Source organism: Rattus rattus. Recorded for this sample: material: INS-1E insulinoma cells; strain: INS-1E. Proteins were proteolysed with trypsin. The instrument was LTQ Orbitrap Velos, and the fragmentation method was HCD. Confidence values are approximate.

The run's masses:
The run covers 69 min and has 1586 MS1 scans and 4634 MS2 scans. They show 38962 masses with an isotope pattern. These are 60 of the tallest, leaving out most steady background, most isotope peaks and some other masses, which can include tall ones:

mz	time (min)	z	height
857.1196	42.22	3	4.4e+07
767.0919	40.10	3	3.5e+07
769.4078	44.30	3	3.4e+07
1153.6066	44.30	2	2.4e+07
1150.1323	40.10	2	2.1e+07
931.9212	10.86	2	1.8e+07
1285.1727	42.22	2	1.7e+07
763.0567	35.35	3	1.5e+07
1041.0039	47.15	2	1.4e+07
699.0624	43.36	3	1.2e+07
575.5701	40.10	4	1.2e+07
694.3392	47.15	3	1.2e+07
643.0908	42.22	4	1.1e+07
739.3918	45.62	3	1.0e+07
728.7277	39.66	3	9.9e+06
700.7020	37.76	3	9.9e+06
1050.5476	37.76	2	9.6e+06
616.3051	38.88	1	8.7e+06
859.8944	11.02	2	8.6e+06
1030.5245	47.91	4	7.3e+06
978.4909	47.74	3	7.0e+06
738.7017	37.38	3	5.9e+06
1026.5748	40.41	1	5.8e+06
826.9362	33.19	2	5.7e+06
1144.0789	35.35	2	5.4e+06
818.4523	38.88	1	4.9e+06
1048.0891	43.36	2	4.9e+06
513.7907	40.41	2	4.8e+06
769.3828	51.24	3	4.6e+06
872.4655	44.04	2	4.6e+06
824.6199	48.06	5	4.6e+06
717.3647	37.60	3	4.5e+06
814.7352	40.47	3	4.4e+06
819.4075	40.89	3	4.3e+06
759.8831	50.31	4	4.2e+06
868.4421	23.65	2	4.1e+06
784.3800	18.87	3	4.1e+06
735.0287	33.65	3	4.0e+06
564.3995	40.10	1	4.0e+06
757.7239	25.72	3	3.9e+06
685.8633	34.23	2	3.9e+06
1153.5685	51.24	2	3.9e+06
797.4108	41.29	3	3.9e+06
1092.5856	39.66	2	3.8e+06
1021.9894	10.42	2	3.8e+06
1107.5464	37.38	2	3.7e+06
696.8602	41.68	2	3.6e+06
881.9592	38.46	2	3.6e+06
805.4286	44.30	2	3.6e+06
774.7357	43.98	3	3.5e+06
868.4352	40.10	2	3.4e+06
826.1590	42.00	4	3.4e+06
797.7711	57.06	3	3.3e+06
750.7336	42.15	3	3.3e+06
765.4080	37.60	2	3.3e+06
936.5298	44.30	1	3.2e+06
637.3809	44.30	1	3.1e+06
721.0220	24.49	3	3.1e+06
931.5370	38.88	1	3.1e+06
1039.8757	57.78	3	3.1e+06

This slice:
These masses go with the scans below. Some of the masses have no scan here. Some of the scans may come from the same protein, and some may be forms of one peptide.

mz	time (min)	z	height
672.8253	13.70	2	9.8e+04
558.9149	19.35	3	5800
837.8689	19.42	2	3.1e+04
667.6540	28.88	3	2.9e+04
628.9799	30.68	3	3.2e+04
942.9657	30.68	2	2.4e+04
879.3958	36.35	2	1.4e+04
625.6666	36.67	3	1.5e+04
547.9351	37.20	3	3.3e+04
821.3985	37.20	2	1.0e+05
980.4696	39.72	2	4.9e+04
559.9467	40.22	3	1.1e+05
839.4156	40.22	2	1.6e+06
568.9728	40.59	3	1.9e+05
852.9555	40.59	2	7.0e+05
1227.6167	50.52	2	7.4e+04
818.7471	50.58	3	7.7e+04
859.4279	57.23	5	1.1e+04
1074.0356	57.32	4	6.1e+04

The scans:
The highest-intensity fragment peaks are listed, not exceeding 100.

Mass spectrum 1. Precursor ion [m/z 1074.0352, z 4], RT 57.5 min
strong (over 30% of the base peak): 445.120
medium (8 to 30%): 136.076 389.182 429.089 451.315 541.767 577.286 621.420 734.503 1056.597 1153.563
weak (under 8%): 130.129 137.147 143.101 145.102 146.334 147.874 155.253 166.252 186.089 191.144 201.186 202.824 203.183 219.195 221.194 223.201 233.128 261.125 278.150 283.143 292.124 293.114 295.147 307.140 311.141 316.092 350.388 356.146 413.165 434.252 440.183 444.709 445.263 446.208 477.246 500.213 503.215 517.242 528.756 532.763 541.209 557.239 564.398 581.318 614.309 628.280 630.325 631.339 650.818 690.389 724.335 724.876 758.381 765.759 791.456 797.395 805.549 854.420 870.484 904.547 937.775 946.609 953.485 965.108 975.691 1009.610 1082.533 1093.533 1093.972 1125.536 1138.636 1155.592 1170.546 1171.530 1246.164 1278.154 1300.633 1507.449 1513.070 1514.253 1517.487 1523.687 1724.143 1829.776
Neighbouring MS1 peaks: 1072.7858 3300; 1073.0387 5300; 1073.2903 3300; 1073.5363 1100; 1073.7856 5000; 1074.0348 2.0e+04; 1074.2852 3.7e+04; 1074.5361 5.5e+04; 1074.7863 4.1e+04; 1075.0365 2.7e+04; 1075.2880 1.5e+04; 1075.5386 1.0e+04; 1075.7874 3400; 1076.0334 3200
ID: (+304.21)-EFSEGVEAFFYEPYQGAIQGPEEFVEGM(+15.99)ALGLK(+304.21)
ID confidence: confident, 99%
Source protein: Vacuolar protein sorting 13 homolog A (Vps13a, A0A8I5ZVN0, Rattus norvegicus)
Labelled peaks: y3 = 621.42, y1 = 451.32, internal-PYQ = 389.18, b8 = 1153.56, y4 = 734.50, imm(Y) = 136.08, b6 = 953.49, b5 = 854.42, y2 = 564.40, internal-PYQGA = 517.24, b7 = 1082.53, y7 = 1009.61, internal-QGP = 283.14, y5 = 805.55, b9 = 1300.63, b4 = 797.40, internal-PYQGAI = 630.33, b1 = 434.25, y8 = 1138.64, b2 = 581.32, internal-PYQG = 446.21, internal-PEE = 356.15, internal-FYE = 440.18, internal-PYQGAI+i = 631.34, internal-GPEE = 413.17, internal-PEEF = 503.22

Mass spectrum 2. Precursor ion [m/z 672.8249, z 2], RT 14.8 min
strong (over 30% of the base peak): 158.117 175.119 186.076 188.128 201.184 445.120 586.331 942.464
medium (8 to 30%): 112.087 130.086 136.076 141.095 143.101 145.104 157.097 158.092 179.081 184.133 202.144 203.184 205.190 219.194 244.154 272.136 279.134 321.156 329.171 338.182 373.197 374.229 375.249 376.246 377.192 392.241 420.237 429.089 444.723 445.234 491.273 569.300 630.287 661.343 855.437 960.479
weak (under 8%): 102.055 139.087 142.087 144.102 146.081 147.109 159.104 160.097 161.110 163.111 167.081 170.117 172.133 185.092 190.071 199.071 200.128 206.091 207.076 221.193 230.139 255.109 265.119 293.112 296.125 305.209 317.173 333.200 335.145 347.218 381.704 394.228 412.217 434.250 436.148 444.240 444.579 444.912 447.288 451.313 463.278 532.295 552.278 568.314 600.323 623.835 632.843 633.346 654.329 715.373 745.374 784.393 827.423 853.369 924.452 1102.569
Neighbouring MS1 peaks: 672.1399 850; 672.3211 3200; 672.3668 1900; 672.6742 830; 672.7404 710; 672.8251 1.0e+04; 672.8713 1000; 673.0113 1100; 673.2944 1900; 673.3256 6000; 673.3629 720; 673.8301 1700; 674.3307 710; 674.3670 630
ID: no reliable match

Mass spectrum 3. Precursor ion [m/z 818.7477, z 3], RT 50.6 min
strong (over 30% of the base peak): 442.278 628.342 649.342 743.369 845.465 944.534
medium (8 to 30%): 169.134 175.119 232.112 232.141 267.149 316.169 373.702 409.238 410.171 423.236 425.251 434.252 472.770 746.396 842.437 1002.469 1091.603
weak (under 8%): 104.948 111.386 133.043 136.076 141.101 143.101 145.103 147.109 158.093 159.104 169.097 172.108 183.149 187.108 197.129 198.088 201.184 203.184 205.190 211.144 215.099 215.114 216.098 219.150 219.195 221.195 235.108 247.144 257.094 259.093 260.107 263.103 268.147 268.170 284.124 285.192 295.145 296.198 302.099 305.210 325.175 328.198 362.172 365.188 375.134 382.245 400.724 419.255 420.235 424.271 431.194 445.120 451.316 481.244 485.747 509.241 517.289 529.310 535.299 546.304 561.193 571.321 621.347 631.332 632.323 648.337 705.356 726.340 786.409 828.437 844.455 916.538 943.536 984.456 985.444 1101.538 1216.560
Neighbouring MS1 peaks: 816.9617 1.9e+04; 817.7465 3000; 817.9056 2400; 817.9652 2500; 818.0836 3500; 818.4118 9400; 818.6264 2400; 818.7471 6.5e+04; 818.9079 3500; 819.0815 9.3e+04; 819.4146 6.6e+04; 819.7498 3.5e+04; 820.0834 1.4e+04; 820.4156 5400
ID: (+304.21)-ETNPVVFFDVC(+57.02)VDGEPLGR
ID confidence: confident, 99%
Source protein: E3 SUMO-protein ligase RanBP2 (Ranbp2, A0A8I5YC36, Rattus norvegicus)
Labelled peaks: b3 = 649.34, y4 = 442.28, y6 = 628.34, b5 = 845.47, b6 = 944.53, y7 = 743.37, y9 = 1002.47, internal-FFD = 410.17, y8 = 842.44, b1 = 434.25, internal-PV-CO = 169.13, y4-NH3 = 425.25, internal-VC(+57.02)-CO = 232.11, y1 = 175.12, internal-FF-CO = 267.15, y2 = 232.14, b4 = 746.40, b7 = 1091.60, internal-DVC(+57.02) = 375.13, b3-H2O = 631.33, internal-VC(+57.02) = 260.11, b2 = 535.30, internal-PL-CO = 183.15, internal-FD = 263.10, y10 = 1101.54, imm(C(cam)) = 133.04, a6 = 916.54, internal-FF = 295.15, internal-VF = 247.14, internal-VF-CO = 219.15, internal-VFFD = 509.24, y11 = 1216.56, y5 = 571.32, internal-DV-CO = 187.11, b3-NH3 = 632.32, internal-PL = 211.14, internal-PV = 197.13, internal-GEP = 284.12, b2-H2O = 517.29, internal-PVV = 296.20, internal-TN = 216.10, tag ion = 305.21, y1-NH3 = 158.09, a3 = 621.35, b5-NH3 = 828.44, y4-H2O = 424.27, y9-NH3 = 985.44, internal-PLG = 268.17, y2-NH3 = 215.11, internal-FDV = 362.17, y7-NH3 = 726.34, internal-DV = 215.10, internal-DGE = 302.10, y3-NH3 = 328.20, internal-FD-CO = 235.11, internal-TN-H2O = 198.09, y9-H2O = 984.46, internal-PVVFFD = 705.36

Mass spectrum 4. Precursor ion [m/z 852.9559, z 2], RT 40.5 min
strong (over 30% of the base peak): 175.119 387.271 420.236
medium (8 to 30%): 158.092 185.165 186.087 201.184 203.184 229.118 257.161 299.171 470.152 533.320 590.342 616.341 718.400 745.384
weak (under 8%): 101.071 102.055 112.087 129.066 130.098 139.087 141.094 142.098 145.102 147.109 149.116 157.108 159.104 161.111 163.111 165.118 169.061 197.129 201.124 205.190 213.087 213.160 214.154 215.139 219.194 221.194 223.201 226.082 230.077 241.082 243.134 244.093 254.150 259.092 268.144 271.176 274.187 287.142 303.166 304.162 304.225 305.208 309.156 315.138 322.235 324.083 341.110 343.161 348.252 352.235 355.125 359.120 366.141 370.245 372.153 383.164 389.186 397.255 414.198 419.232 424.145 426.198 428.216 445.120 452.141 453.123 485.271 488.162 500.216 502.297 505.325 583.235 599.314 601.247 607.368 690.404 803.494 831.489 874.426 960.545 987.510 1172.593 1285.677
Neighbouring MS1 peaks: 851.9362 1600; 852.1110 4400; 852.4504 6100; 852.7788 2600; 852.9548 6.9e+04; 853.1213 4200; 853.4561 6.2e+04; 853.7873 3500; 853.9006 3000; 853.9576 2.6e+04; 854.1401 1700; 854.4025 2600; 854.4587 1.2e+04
ID: (+304.21)-DLGQIEENDLVR
ID confidence: confident, 99%
Source protein: Disco-interacting protein 2 homolog B (Dip2b, A0ABK0M0J6, Rattus norvegicus)
Labelled peaks: b1 = 420.24, y1 = 175.12, y3 = 387.27, b4 = 718.40, y1-NH3 = 158.09, b3 = 590.34, y5 = 616.34, b2 = 533.32, y2-NH3 = 257.16, internal-DL = 229.12, internal-LGQ = 299.17, internal-LV-CO = 185.17, internal-GQ = 186.09, y6 = 745.38, internal-DL-CO = 201.12, y2 = 274.19, internal-NDL = 343.16, a4 = 690.40, internal-END = 359.12, internal-END-H2O = 341.11, internal-ND = 230.08, a2 = 505.33, internal-IE = 243.13, internal-EE-H2O = 241.08, y5-NH3 = 599.31, y7 = 874.43, y4 = 502.30, b5 = 831.49, internal-LV = 213.16, internal-EN-H2O = 226.08, y3-NH3 = 370.25, y4-NH3 = 485.27, internal-EE = 259.09, imm(R-NH3) = 112.09, internal-EEND = 488.16, y11 = 1285.68, y8 = 987.51, y10 = 1172.59, internal-IE-CO = 215.14, y1-H2O = 157.11, imm(Q) = 101.07, tag ion = 305.21, imm(E) = 102.06, a5 = 803.49, internal-EN = 244.09, internal-GQIE = 428.22

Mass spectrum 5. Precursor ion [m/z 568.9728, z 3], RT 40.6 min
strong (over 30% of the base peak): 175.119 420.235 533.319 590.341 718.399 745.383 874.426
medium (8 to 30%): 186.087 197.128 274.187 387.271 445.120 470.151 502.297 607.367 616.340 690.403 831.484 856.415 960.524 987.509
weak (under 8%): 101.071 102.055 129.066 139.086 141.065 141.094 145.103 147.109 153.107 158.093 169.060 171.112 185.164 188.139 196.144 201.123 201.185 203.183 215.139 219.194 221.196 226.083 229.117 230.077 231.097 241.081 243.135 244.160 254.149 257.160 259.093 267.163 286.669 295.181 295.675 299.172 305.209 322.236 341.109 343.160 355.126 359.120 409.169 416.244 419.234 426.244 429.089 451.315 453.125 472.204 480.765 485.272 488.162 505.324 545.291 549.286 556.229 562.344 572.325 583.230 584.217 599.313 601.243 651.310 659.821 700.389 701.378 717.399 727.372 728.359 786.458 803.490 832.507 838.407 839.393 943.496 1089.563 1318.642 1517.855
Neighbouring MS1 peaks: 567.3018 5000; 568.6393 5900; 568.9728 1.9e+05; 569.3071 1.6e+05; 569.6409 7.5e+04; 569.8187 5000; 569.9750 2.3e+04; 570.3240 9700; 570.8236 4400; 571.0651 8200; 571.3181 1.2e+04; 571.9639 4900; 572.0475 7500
The same neutral mass as scan 4, in a different charge state and at about the same time. Shared peaks include scan 4's y1, y2, y3, y4, y5, y6, y7 and y8.
ID: (+304.21)-DLGQIEENDLVR
ID confidence: confident, 99%
Source protein: Disco-interacting protein 2 homolog B (Dip2b, A0ABK0M0J6, Rattus norvegicus)
Labelled peaks: b1 = 420.24, b4 = 718.40, y7 = 874.43, y6 = 745.38, b3 = 590.34, b2 = 533.32, y1 = 175.12, y3 = 387.27, y5 = 616.34, y8 = 987.51, b5 = 831.48, a4 = 690.40, y7-H2O = 856.42, y2 = 274.19, y4 = 502.30, internal-GQ = 186.09, b6 = 960.52, imm(E) = 102.06, imm(Q) = 101.07, y6-H2O = 727.37, a2 = 505.32, internal-IE-CO = 215.14, internal-END = 359.12, y6-NH3 = 728.36, y2-NH3 = 257.16, internal-END-H2O = 341.11, internal-IE = 243.14, internal-NDL = 343.16, y1-NH3 = 158.09, internal-EE-H2O = 241.08, y5-NH3 = 599.31, internal-EE = 259.09, internal-ND = 230.08, internal-EEND = 488.16, tag ion = 305.21, b7 = 1089.56, internal-DL-CO = 201.12, b9 = 1318.64, a5 = 803.49, internal-DL = 229.12, y4-NH3 = 485.27, b4-H2O = 700.39, internal-LGQ = 299.17, internal-LG = 171.11, internal-ENDL = 472.20, internal-EE-CO = 231.10, b6-NH3 = 943.50, b4-NH3 = 701.38, y9-H2O²⁺ = 549.29, a3 = 562.34

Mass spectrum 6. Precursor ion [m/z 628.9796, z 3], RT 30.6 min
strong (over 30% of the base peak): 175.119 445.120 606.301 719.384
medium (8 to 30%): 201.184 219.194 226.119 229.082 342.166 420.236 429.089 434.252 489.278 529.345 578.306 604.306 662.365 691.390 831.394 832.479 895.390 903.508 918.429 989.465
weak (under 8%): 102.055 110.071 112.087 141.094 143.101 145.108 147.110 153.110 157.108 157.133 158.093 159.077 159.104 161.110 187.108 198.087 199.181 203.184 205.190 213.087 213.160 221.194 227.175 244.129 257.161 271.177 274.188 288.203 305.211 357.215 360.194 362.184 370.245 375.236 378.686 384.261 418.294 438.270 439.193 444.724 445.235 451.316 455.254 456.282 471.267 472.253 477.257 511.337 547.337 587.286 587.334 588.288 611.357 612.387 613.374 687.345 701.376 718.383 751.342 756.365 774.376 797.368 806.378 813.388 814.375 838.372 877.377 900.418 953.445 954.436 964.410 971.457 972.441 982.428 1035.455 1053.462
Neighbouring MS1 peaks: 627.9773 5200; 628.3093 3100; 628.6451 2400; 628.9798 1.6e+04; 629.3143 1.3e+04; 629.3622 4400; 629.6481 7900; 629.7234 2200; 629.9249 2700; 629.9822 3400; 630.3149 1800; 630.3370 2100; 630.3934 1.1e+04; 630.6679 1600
ID: (+304.21)-DGEILASGSM(+15.99)DNTVR
ID confidence: confident, 99%
Source protein: Transcription initiation factor TFIID subunit 5 (Taf5, A6JHP4, Rattus norvegicus)
Labelled peaks: b3 = 606.30, b4 = 719.38, y1 = 175.12, b5 = 832.48, b1 = 420.24, y4 = 489.28, y9-CH4SO = 918.43, y5 = 604.31, a3 = 578.31, y10-CH4SO = 989.47, b6 = 903.51, y8-CH4SO = 831.39, a4 = 691.39, y8 = 895.39, y9 = 982.43, b2 = 477.26, y7-CH4SO = 774.38, y2-NH3 = 257.16, y1-NH3 = 158.09, tag ion = 305.21, y7 = 838.37, y2 = 274.19, y10 = 1053.46, y6-CH4SO = 687.35, y9-H2O = 964.41, y4-H2O = 471.27, y6 = 751.34, y10-H2O = 1035.46, imm(E) = 102.06, y3 = 375.24, y4-NH3 = 472.25, y8-H2O = 877.38, internal-IL = 227.18, b4-H2O = 701.38, b3-H2O = 588.29, imm(R-NH3) = 112.09, y5-NH3 = 587.29, y8-H2O²⁺ = 439.19, y1-H2O = 157.11, internal-IL-CO = 199.18, internal-AS = 159.08

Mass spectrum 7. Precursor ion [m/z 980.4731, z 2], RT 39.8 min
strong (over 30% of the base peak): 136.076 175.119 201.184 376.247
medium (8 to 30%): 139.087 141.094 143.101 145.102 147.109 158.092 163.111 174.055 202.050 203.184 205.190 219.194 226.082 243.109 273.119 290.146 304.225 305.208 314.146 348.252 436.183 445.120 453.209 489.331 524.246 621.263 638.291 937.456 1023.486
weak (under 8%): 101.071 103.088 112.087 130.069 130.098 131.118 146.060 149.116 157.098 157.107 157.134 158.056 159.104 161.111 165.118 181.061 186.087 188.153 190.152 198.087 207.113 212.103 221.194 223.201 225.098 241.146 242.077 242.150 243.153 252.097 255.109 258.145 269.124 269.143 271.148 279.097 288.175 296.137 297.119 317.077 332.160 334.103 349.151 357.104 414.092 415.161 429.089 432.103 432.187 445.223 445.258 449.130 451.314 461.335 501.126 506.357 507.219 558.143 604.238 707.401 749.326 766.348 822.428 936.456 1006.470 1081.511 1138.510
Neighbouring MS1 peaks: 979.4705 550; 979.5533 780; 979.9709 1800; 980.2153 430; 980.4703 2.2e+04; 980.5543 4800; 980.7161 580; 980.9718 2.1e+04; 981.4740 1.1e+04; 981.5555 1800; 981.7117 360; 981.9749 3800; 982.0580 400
ID: (+304.21)-ALW(+31.99)DDSGIQNAYDR
ID confidence: fairly confident, 90%
Source protein: Guanine nucleotide-binding protein subunit alpha-13 (Gna13, Q6Q7Y5, Rattus norvegicus)
Labelled peaks: b1 = 376.25, y1 = 175.12, imm(Y) = 136.08, y9 = 1023.49, y1-NH3 = 158.09, y2-NH3 = 273.12, a1 = 348.25, tag ion = 305.21, b2 = 489.33, y4 = 524.25, internal-QN = 243.11, internal-QNA = 314.15, b5 = 937.46, y3-NH3 = 436.18, y5-NH3 = 621.26, y3 = 453.21, y5 = 638.29, y2 = 290.15, a2 = 461.34, imm(R-NH3) = 112.09, internal-YD = 279.10, y10 = 1138.51, internal-W(+31.99)DD = 449.13, b7 = 1081.51, y6-NH3 = 749.33, y6 = 766.35, internal-W(+31.99)D = 334.10, b4 = 822.43, y8 = 936.46, internal-NA = 186.09, internal-IQ = 242.15, internal-NAY = 349.15, imm(Q) = 101.07, y1-H2O = 157.11, b6-H2O = 1006.47, b3 = 707.40, y4-NH3 = 507.22, internal-LW(+31.99) = 332.16, internal-SGI = 258.15

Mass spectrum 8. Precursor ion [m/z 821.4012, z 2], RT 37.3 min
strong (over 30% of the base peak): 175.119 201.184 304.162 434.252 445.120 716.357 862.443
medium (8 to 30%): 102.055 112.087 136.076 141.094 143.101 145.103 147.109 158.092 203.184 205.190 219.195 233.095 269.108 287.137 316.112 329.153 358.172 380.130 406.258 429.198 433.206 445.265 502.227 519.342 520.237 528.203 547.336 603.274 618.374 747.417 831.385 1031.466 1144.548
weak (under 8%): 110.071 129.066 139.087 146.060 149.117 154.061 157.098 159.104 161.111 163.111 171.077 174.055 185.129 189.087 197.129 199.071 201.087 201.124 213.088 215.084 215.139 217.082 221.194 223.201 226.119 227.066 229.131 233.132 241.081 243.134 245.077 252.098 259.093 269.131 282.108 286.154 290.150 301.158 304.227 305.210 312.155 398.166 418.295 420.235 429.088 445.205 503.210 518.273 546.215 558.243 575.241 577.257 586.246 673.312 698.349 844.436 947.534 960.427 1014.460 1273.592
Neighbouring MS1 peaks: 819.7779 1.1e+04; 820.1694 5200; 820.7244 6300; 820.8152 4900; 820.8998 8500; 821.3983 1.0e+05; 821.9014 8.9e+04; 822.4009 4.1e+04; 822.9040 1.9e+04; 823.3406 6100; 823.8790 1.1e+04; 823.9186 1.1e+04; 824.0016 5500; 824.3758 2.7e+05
ID: (+304.21)-ELAEDIM(+15.99)SEER
ID confidence: confident, 99%
Source protein: Tetratricopeptide repeat protein 19, mitochondrial (Ttc19, D4A6D7, Rattus norvegicus)
Labelled peaks: b1 = 434.25, y1 = 175.12, y6-CH4SO = 716.36, y2 = 304.16, b5 = 862.44, b2 = 547.34, y1-NH3 = 158.09, b3 = 618.37, y4 = 520.24, internal-AED = 316.11, y3 = 433.21, y9-CH4SO = 1031.47, a1 = 406.26, y7-CH4SO = 831.39, b4 = 747.42, y10-CH4SO = 1144.55, y5-CH4SO = 603.27, imm(E) = 102.06, y2-NH3 = 287.14, y4-H2O = 502.23, a2 = 519.34, internal-LAED = 429.20, imm(R-NH3) = 112.09, tag ion = 305.21, y4-NH3 = 503.21, y8-CH4SO = 960.43, y2-H2O = 286.15, b5-H2O = 844.44

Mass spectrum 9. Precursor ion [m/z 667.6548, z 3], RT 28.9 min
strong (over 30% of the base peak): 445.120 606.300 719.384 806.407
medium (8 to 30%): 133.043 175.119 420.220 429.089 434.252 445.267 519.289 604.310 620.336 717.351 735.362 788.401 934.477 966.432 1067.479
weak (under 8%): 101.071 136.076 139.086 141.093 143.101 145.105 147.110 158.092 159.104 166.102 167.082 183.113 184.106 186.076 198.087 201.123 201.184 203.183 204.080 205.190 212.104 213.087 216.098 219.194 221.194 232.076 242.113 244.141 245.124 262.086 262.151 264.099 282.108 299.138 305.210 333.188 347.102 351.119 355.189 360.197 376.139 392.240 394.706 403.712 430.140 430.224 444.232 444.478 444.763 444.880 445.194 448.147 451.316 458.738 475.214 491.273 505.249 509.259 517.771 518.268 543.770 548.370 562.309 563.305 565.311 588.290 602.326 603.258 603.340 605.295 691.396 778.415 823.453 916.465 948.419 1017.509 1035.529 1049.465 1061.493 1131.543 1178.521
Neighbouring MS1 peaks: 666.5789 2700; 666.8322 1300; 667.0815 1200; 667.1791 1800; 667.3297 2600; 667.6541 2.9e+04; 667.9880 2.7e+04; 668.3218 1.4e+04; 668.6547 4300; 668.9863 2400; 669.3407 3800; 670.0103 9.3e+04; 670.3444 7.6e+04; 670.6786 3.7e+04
ID: (+304.21)-EGDLSQTC(+57.02)ADTVSASR
ID confidence: confident, 99%
Source protein: ATR interacting protein (Atrip, M0R950, Rattus norvegicus)
Labelled peaks: b3 = 606.30, b4 = 719.38, y6 = 620.34, y7 = 735.36, y4 = 420.22, b1 = 434.25, y1 = 175.12, y9 = 966.43, b6 = 934.48, y5 = 519.29, imm(C(cam)) = 133.04, y7-H2O = 717.35, y10 = 1067.48, y6-H2O = 602.33, b6-H2O = 916.47, internal-SQ = 216.10, y2-H2O = 244.14, y10-H2O = 1049.47, y9-H2O = 948.42, b7-H2O = 1017.51, b2 = 491.27, y2 = 262.15, y3 = 333.19, tag ion = 305.21, internal-C(+57.02)AD = 347.10, internal-TC(+57.02) = 262.09, y1-NH3 = 158.09, imm(Q) = 101.07, internal-C(+57.02)A-CO = 204.08, b3-H2O = 588.29, y6-H2O+i = 603.34, a4 = 691.40, b7 = 1035.53, y2-NH3 = 245.12, internal-LS-H2O = 183.11, internal-SQ-H2O = 198.09, internal-LSQT = 430.22, internal-LS = 201.12, internal-TC(+57.02)AD = 448.15, b8-NH3 = 1178.52, internal-C(+57.02)A = 232.08

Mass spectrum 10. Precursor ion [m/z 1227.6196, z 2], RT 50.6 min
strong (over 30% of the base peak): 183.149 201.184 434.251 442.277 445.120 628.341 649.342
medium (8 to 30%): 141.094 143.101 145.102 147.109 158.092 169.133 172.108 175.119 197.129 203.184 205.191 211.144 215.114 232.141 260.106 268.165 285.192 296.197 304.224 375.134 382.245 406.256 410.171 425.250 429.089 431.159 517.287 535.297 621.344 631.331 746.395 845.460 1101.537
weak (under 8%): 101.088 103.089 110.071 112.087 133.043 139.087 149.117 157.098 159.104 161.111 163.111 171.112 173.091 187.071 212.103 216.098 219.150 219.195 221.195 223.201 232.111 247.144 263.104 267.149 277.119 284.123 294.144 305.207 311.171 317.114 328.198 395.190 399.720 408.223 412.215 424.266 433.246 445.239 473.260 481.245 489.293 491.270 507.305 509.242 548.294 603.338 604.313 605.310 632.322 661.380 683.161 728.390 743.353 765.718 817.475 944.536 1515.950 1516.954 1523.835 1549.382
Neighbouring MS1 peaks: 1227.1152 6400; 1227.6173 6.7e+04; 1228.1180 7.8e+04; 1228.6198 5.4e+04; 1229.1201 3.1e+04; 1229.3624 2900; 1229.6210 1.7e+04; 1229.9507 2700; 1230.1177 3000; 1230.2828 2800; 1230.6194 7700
Same neutral mass as scan 3, at another charge and at about the same time. Shared peaks include that scan's b5, b6, y1, y2, y4, y6, y7 and y10.
ID: (+304.21)-ETNPVVFFDVC(+57.02)VDGEPLGR
ID confidence: confident, 99%
Source protein: E3 SUMO-protein ligase RanBP2 (Ranbp2, A0A8I5YC36, Rattus norvegicus)
Labelled peaks: b1 = 434.25, y6 = 628.34, y4 = 442.28, b3 = 649.34, internal-PL-CO = 183.15, y4-NH3 = 425.25, y1 = 175.12, internal-PL = 211.14, internal-PV = 197.13, internal-PV-CO = 169.13, b4 = 746.40, b2-H2O = 517.29, a1 = 406.26, b3-H2O = 631.33, b2 = 535.30, y1-NH3 = 158.09, b5 = 845.46, a3 = 621.34, internal-PVV = 296.20, internal-PLG = 268.17, internal-FFD = 410.17, y2-NH3 = 215.11, internal-DVC(+57.02) = 375.13, y10 = 1101.54, y2 = 232.14, internal-VC(+57.02) = 260.11, a5 = 817.48, internal-VC(+57.02)-CO = 232.11, a2 = 507.31, imm(R-NH3) = 112.09, y3-NH3 = 328.20, internal-GEP = 284.12, b3-NH3 = 632.32, internal-VFFD = 509.24, internal-VF = 247.14, y4-H2O = 424.27, internal-FD = 263.10, internal-VF-CO = 219.15, internal-NPV = 311.17, imm(C(cam)) = 133.04, tag ion = 305.21, internal-TN = 216.10, b6 = 944.54, internal-NP = 212.10, y7 = 743.35, internal-TNPV = 412.22, b4-H2O = 728.39, internal-GE = 187.07, internal-LG = 171.11

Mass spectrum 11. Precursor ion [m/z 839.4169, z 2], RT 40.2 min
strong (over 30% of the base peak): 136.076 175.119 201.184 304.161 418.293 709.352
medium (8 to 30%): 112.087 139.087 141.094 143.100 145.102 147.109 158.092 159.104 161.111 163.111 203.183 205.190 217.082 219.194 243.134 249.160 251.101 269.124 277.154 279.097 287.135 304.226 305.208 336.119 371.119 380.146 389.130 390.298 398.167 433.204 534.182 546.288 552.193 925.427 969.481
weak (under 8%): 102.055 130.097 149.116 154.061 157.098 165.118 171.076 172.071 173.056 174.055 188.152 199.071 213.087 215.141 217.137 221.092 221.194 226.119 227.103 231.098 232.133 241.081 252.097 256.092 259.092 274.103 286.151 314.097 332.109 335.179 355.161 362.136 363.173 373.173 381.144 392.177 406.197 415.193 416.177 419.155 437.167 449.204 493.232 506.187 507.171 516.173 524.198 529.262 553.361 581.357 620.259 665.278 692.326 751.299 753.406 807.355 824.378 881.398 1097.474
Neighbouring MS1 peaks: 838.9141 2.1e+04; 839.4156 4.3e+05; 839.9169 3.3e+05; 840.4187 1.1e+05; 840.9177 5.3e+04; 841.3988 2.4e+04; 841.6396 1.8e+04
ID: (+304.21)-LYGDTDYLEER
ID confidence: confident, 99%
Source protein: CTP synthase (Ctps1, A0ABK0L143, Rattus norvegicus)
Labelled peaks: y1 = 175.12, imm(Y) = 136.08, y2 = 304.16, y5 = 709.35, b1 = 418.29, y1-NH3 = 158.09, internal-YL-CO = 249.16, y7 = 925.43, internal-YL = 277.15, y2-NH3 = 287.14, internal-TDY = 380.15, a1 = 390.30, internal-DT = 217.08, tag ion = 305.21, b6 = 969.48, internal-YGD = 336.12, internal-GDTD = 389.13, y4 = 546.29, imm(R-NH3) = 112.09, internal-LE = 243.13, y3 = 433.20, internal-DY = 279.10, internal-DY-CO = 251.10, b2 = 581.36, internal-DTD = 332.11, b4 = 753.41, internal-EE-H2O = 241.08, y2-H2O = 286.15, internal-EE = 259.09, y6 = 824.38, a2 = 553.36, internal-GDT = 274.10, y3-NH3 = 416.18, internal-DTD-H2O = 314.10, internal-DT-H2O = 199.07, internal-YLE = 406.20, y9 = 1097.47, y4-NH3 = 529.26, y5-NH3 = 692.33, internal-GD = 173.06, internal-DYL = 392.18, internal-GDT-H2O = 256.09, internal-LE-CO = 215.14, internal-EE-CO = 231.10, imm(E) = 102.06, internal-YG = 221.09, internal-YGDT = 437.17, internal-TDY-H2O = 362.14, internal-TDY+i = 381.14, y3-H2O = 415.19, internal-TDYL = 493.23, y6-NH3 = 807.36

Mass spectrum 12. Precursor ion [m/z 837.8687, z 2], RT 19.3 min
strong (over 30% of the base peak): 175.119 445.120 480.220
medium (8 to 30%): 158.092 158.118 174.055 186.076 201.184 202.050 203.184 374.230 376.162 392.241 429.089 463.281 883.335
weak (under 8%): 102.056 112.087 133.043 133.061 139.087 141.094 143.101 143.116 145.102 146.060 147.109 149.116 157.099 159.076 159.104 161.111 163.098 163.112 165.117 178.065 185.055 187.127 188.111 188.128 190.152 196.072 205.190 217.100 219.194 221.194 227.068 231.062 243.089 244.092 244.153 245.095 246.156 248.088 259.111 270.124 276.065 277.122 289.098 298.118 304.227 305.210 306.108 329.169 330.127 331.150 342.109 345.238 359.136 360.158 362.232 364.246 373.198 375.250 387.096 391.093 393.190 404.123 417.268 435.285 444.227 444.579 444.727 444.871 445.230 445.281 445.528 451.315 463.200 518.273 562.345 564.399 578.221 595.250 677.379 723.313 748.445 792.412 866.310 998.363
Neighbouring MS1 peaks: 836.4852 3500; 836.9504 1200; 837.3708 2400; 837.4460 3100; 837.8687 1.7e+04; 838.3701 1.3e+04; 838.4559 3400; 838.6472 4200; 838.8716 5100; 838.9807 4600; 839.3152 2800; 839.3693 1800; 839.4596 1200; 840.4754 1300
ID: (+304.21)-SAVDDC(+57.02)QDSW(+31.99)R
ID confidence: fairly confident, 90%
Source protein: 6-phosphogluconate dehydrogenase, decarboxylating (Pgd, P85968, Rattus norvegicus)
Labelled peaks: y3 = 480.22, y1 = 175.12, y2-NH3 = 376.16, y6 = 883.34, b1 = 392.24, y1-NH3 = 158.09, b2 = 463.28, y7 = 998.36, internal-DC(+57.02)Q = 404.12, imm(C(cam)) = 133.04, imm(R-NH3) = 112.09, a2 = 435.29, b2-H2O = 445.28, b4 = 677.38, y4-NH3 = 578.22, b3 = 562.35, y4 = 595.25, internal-DDC(+57.02) = 391.09, b5 = 792.41, tag ion = 305.21, internal-VDD = 330.13, y2 = 393.19, a1 = 364.25, y3-NH3 = 463.20, y6-NH3 = 866.31, y5 = 723.31

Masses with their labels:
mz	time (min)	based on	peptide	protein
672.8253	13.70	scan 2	no label	-
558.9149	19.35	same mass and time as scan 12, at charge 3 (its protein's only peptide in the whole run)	(+304.21)-SAVDDC(+57.02)QDSW(+31.99)R	Pgd (rests on one peptide)
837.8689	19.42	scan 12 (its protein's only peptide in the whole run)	(+304.21)-SAVDDC(+57.02)QDSW(+31.99)R	Pgd (rests on one peptide)
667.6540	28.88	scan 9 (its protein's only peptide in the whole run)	(+304.21)-EGDLSQTC(+57.02)ADTVSASR	Atrip (rests on one peptide)
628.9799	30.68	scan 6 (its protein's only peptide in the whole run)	(+304.21)-DGEILASGSM(+15.99)DNTVR	Taf5 (rests on one peptide)
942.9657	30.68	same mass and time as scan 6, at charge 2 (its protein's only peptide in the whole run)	(+304.21)-DGEILASGSM(+15.99)DNTVR	Taf5 (rests on one peptide)
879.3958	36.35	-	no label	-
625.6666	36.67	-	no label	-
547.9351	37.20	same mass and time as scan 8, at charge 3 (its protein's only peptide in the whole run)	(+304.21)-ELAEDIM(+15.99)SEER	Ttc19 (rests on one peptide)
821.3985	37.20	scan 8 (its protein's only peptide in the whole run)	(+304.21)-ELAEDIM(+15.99)SEER	Ttc19 (rests on one peptide)
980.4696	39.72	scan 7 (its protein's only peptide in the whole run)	(+304.21)-ALW(+31.99)DDSGIQNAYDR	Gna13 (rests on one peptide)
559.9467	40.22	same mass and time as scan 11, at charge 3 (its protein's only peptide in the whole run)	(+304.21)-LYGDTDYLEER	Ctps1 (rests on one peptide)
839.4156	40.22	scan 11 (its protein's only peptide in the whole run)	(+304.21)-LYGDTDYLEER	Ctps1 (rests on one peptide)
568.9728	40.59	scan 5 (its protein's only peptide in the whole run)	(+304.21)-DLGQIEENDLVR	Dip2b (rests on one peptide)
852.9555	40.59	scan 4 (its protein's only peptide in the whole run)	(+304.21)-DLGQIEENDLVR	Dip2b (rests on one peptide)
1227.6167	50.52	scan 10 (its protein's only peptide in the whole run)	(+304.21)-ETNPVVFFDVC(+57.02)VDGEPLGR	Ranbp2 (rests on one peptide)
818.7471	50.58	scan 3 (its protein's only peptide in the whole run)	(+304.21)-ETNPVVFFDVC(+57.02)VDGEPLGR	Ranbp2 (rests on one peptide)
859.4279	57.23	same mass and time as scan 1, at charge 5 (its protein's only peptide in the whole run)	(+304.21)-EFSEGVEAFFYEPYQGAIQGPEEFVEGM(+15.99)ALGLK(+304.21)	Vps13a (rests on one peptide)
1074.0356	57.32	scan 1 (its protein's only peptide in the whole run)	(+304.21)-EFSEGVEAFFYEPYQGAIQGPEEFVEGM(+15.99)ALGLK(+304.21)	Vps13a (rests on one peptide)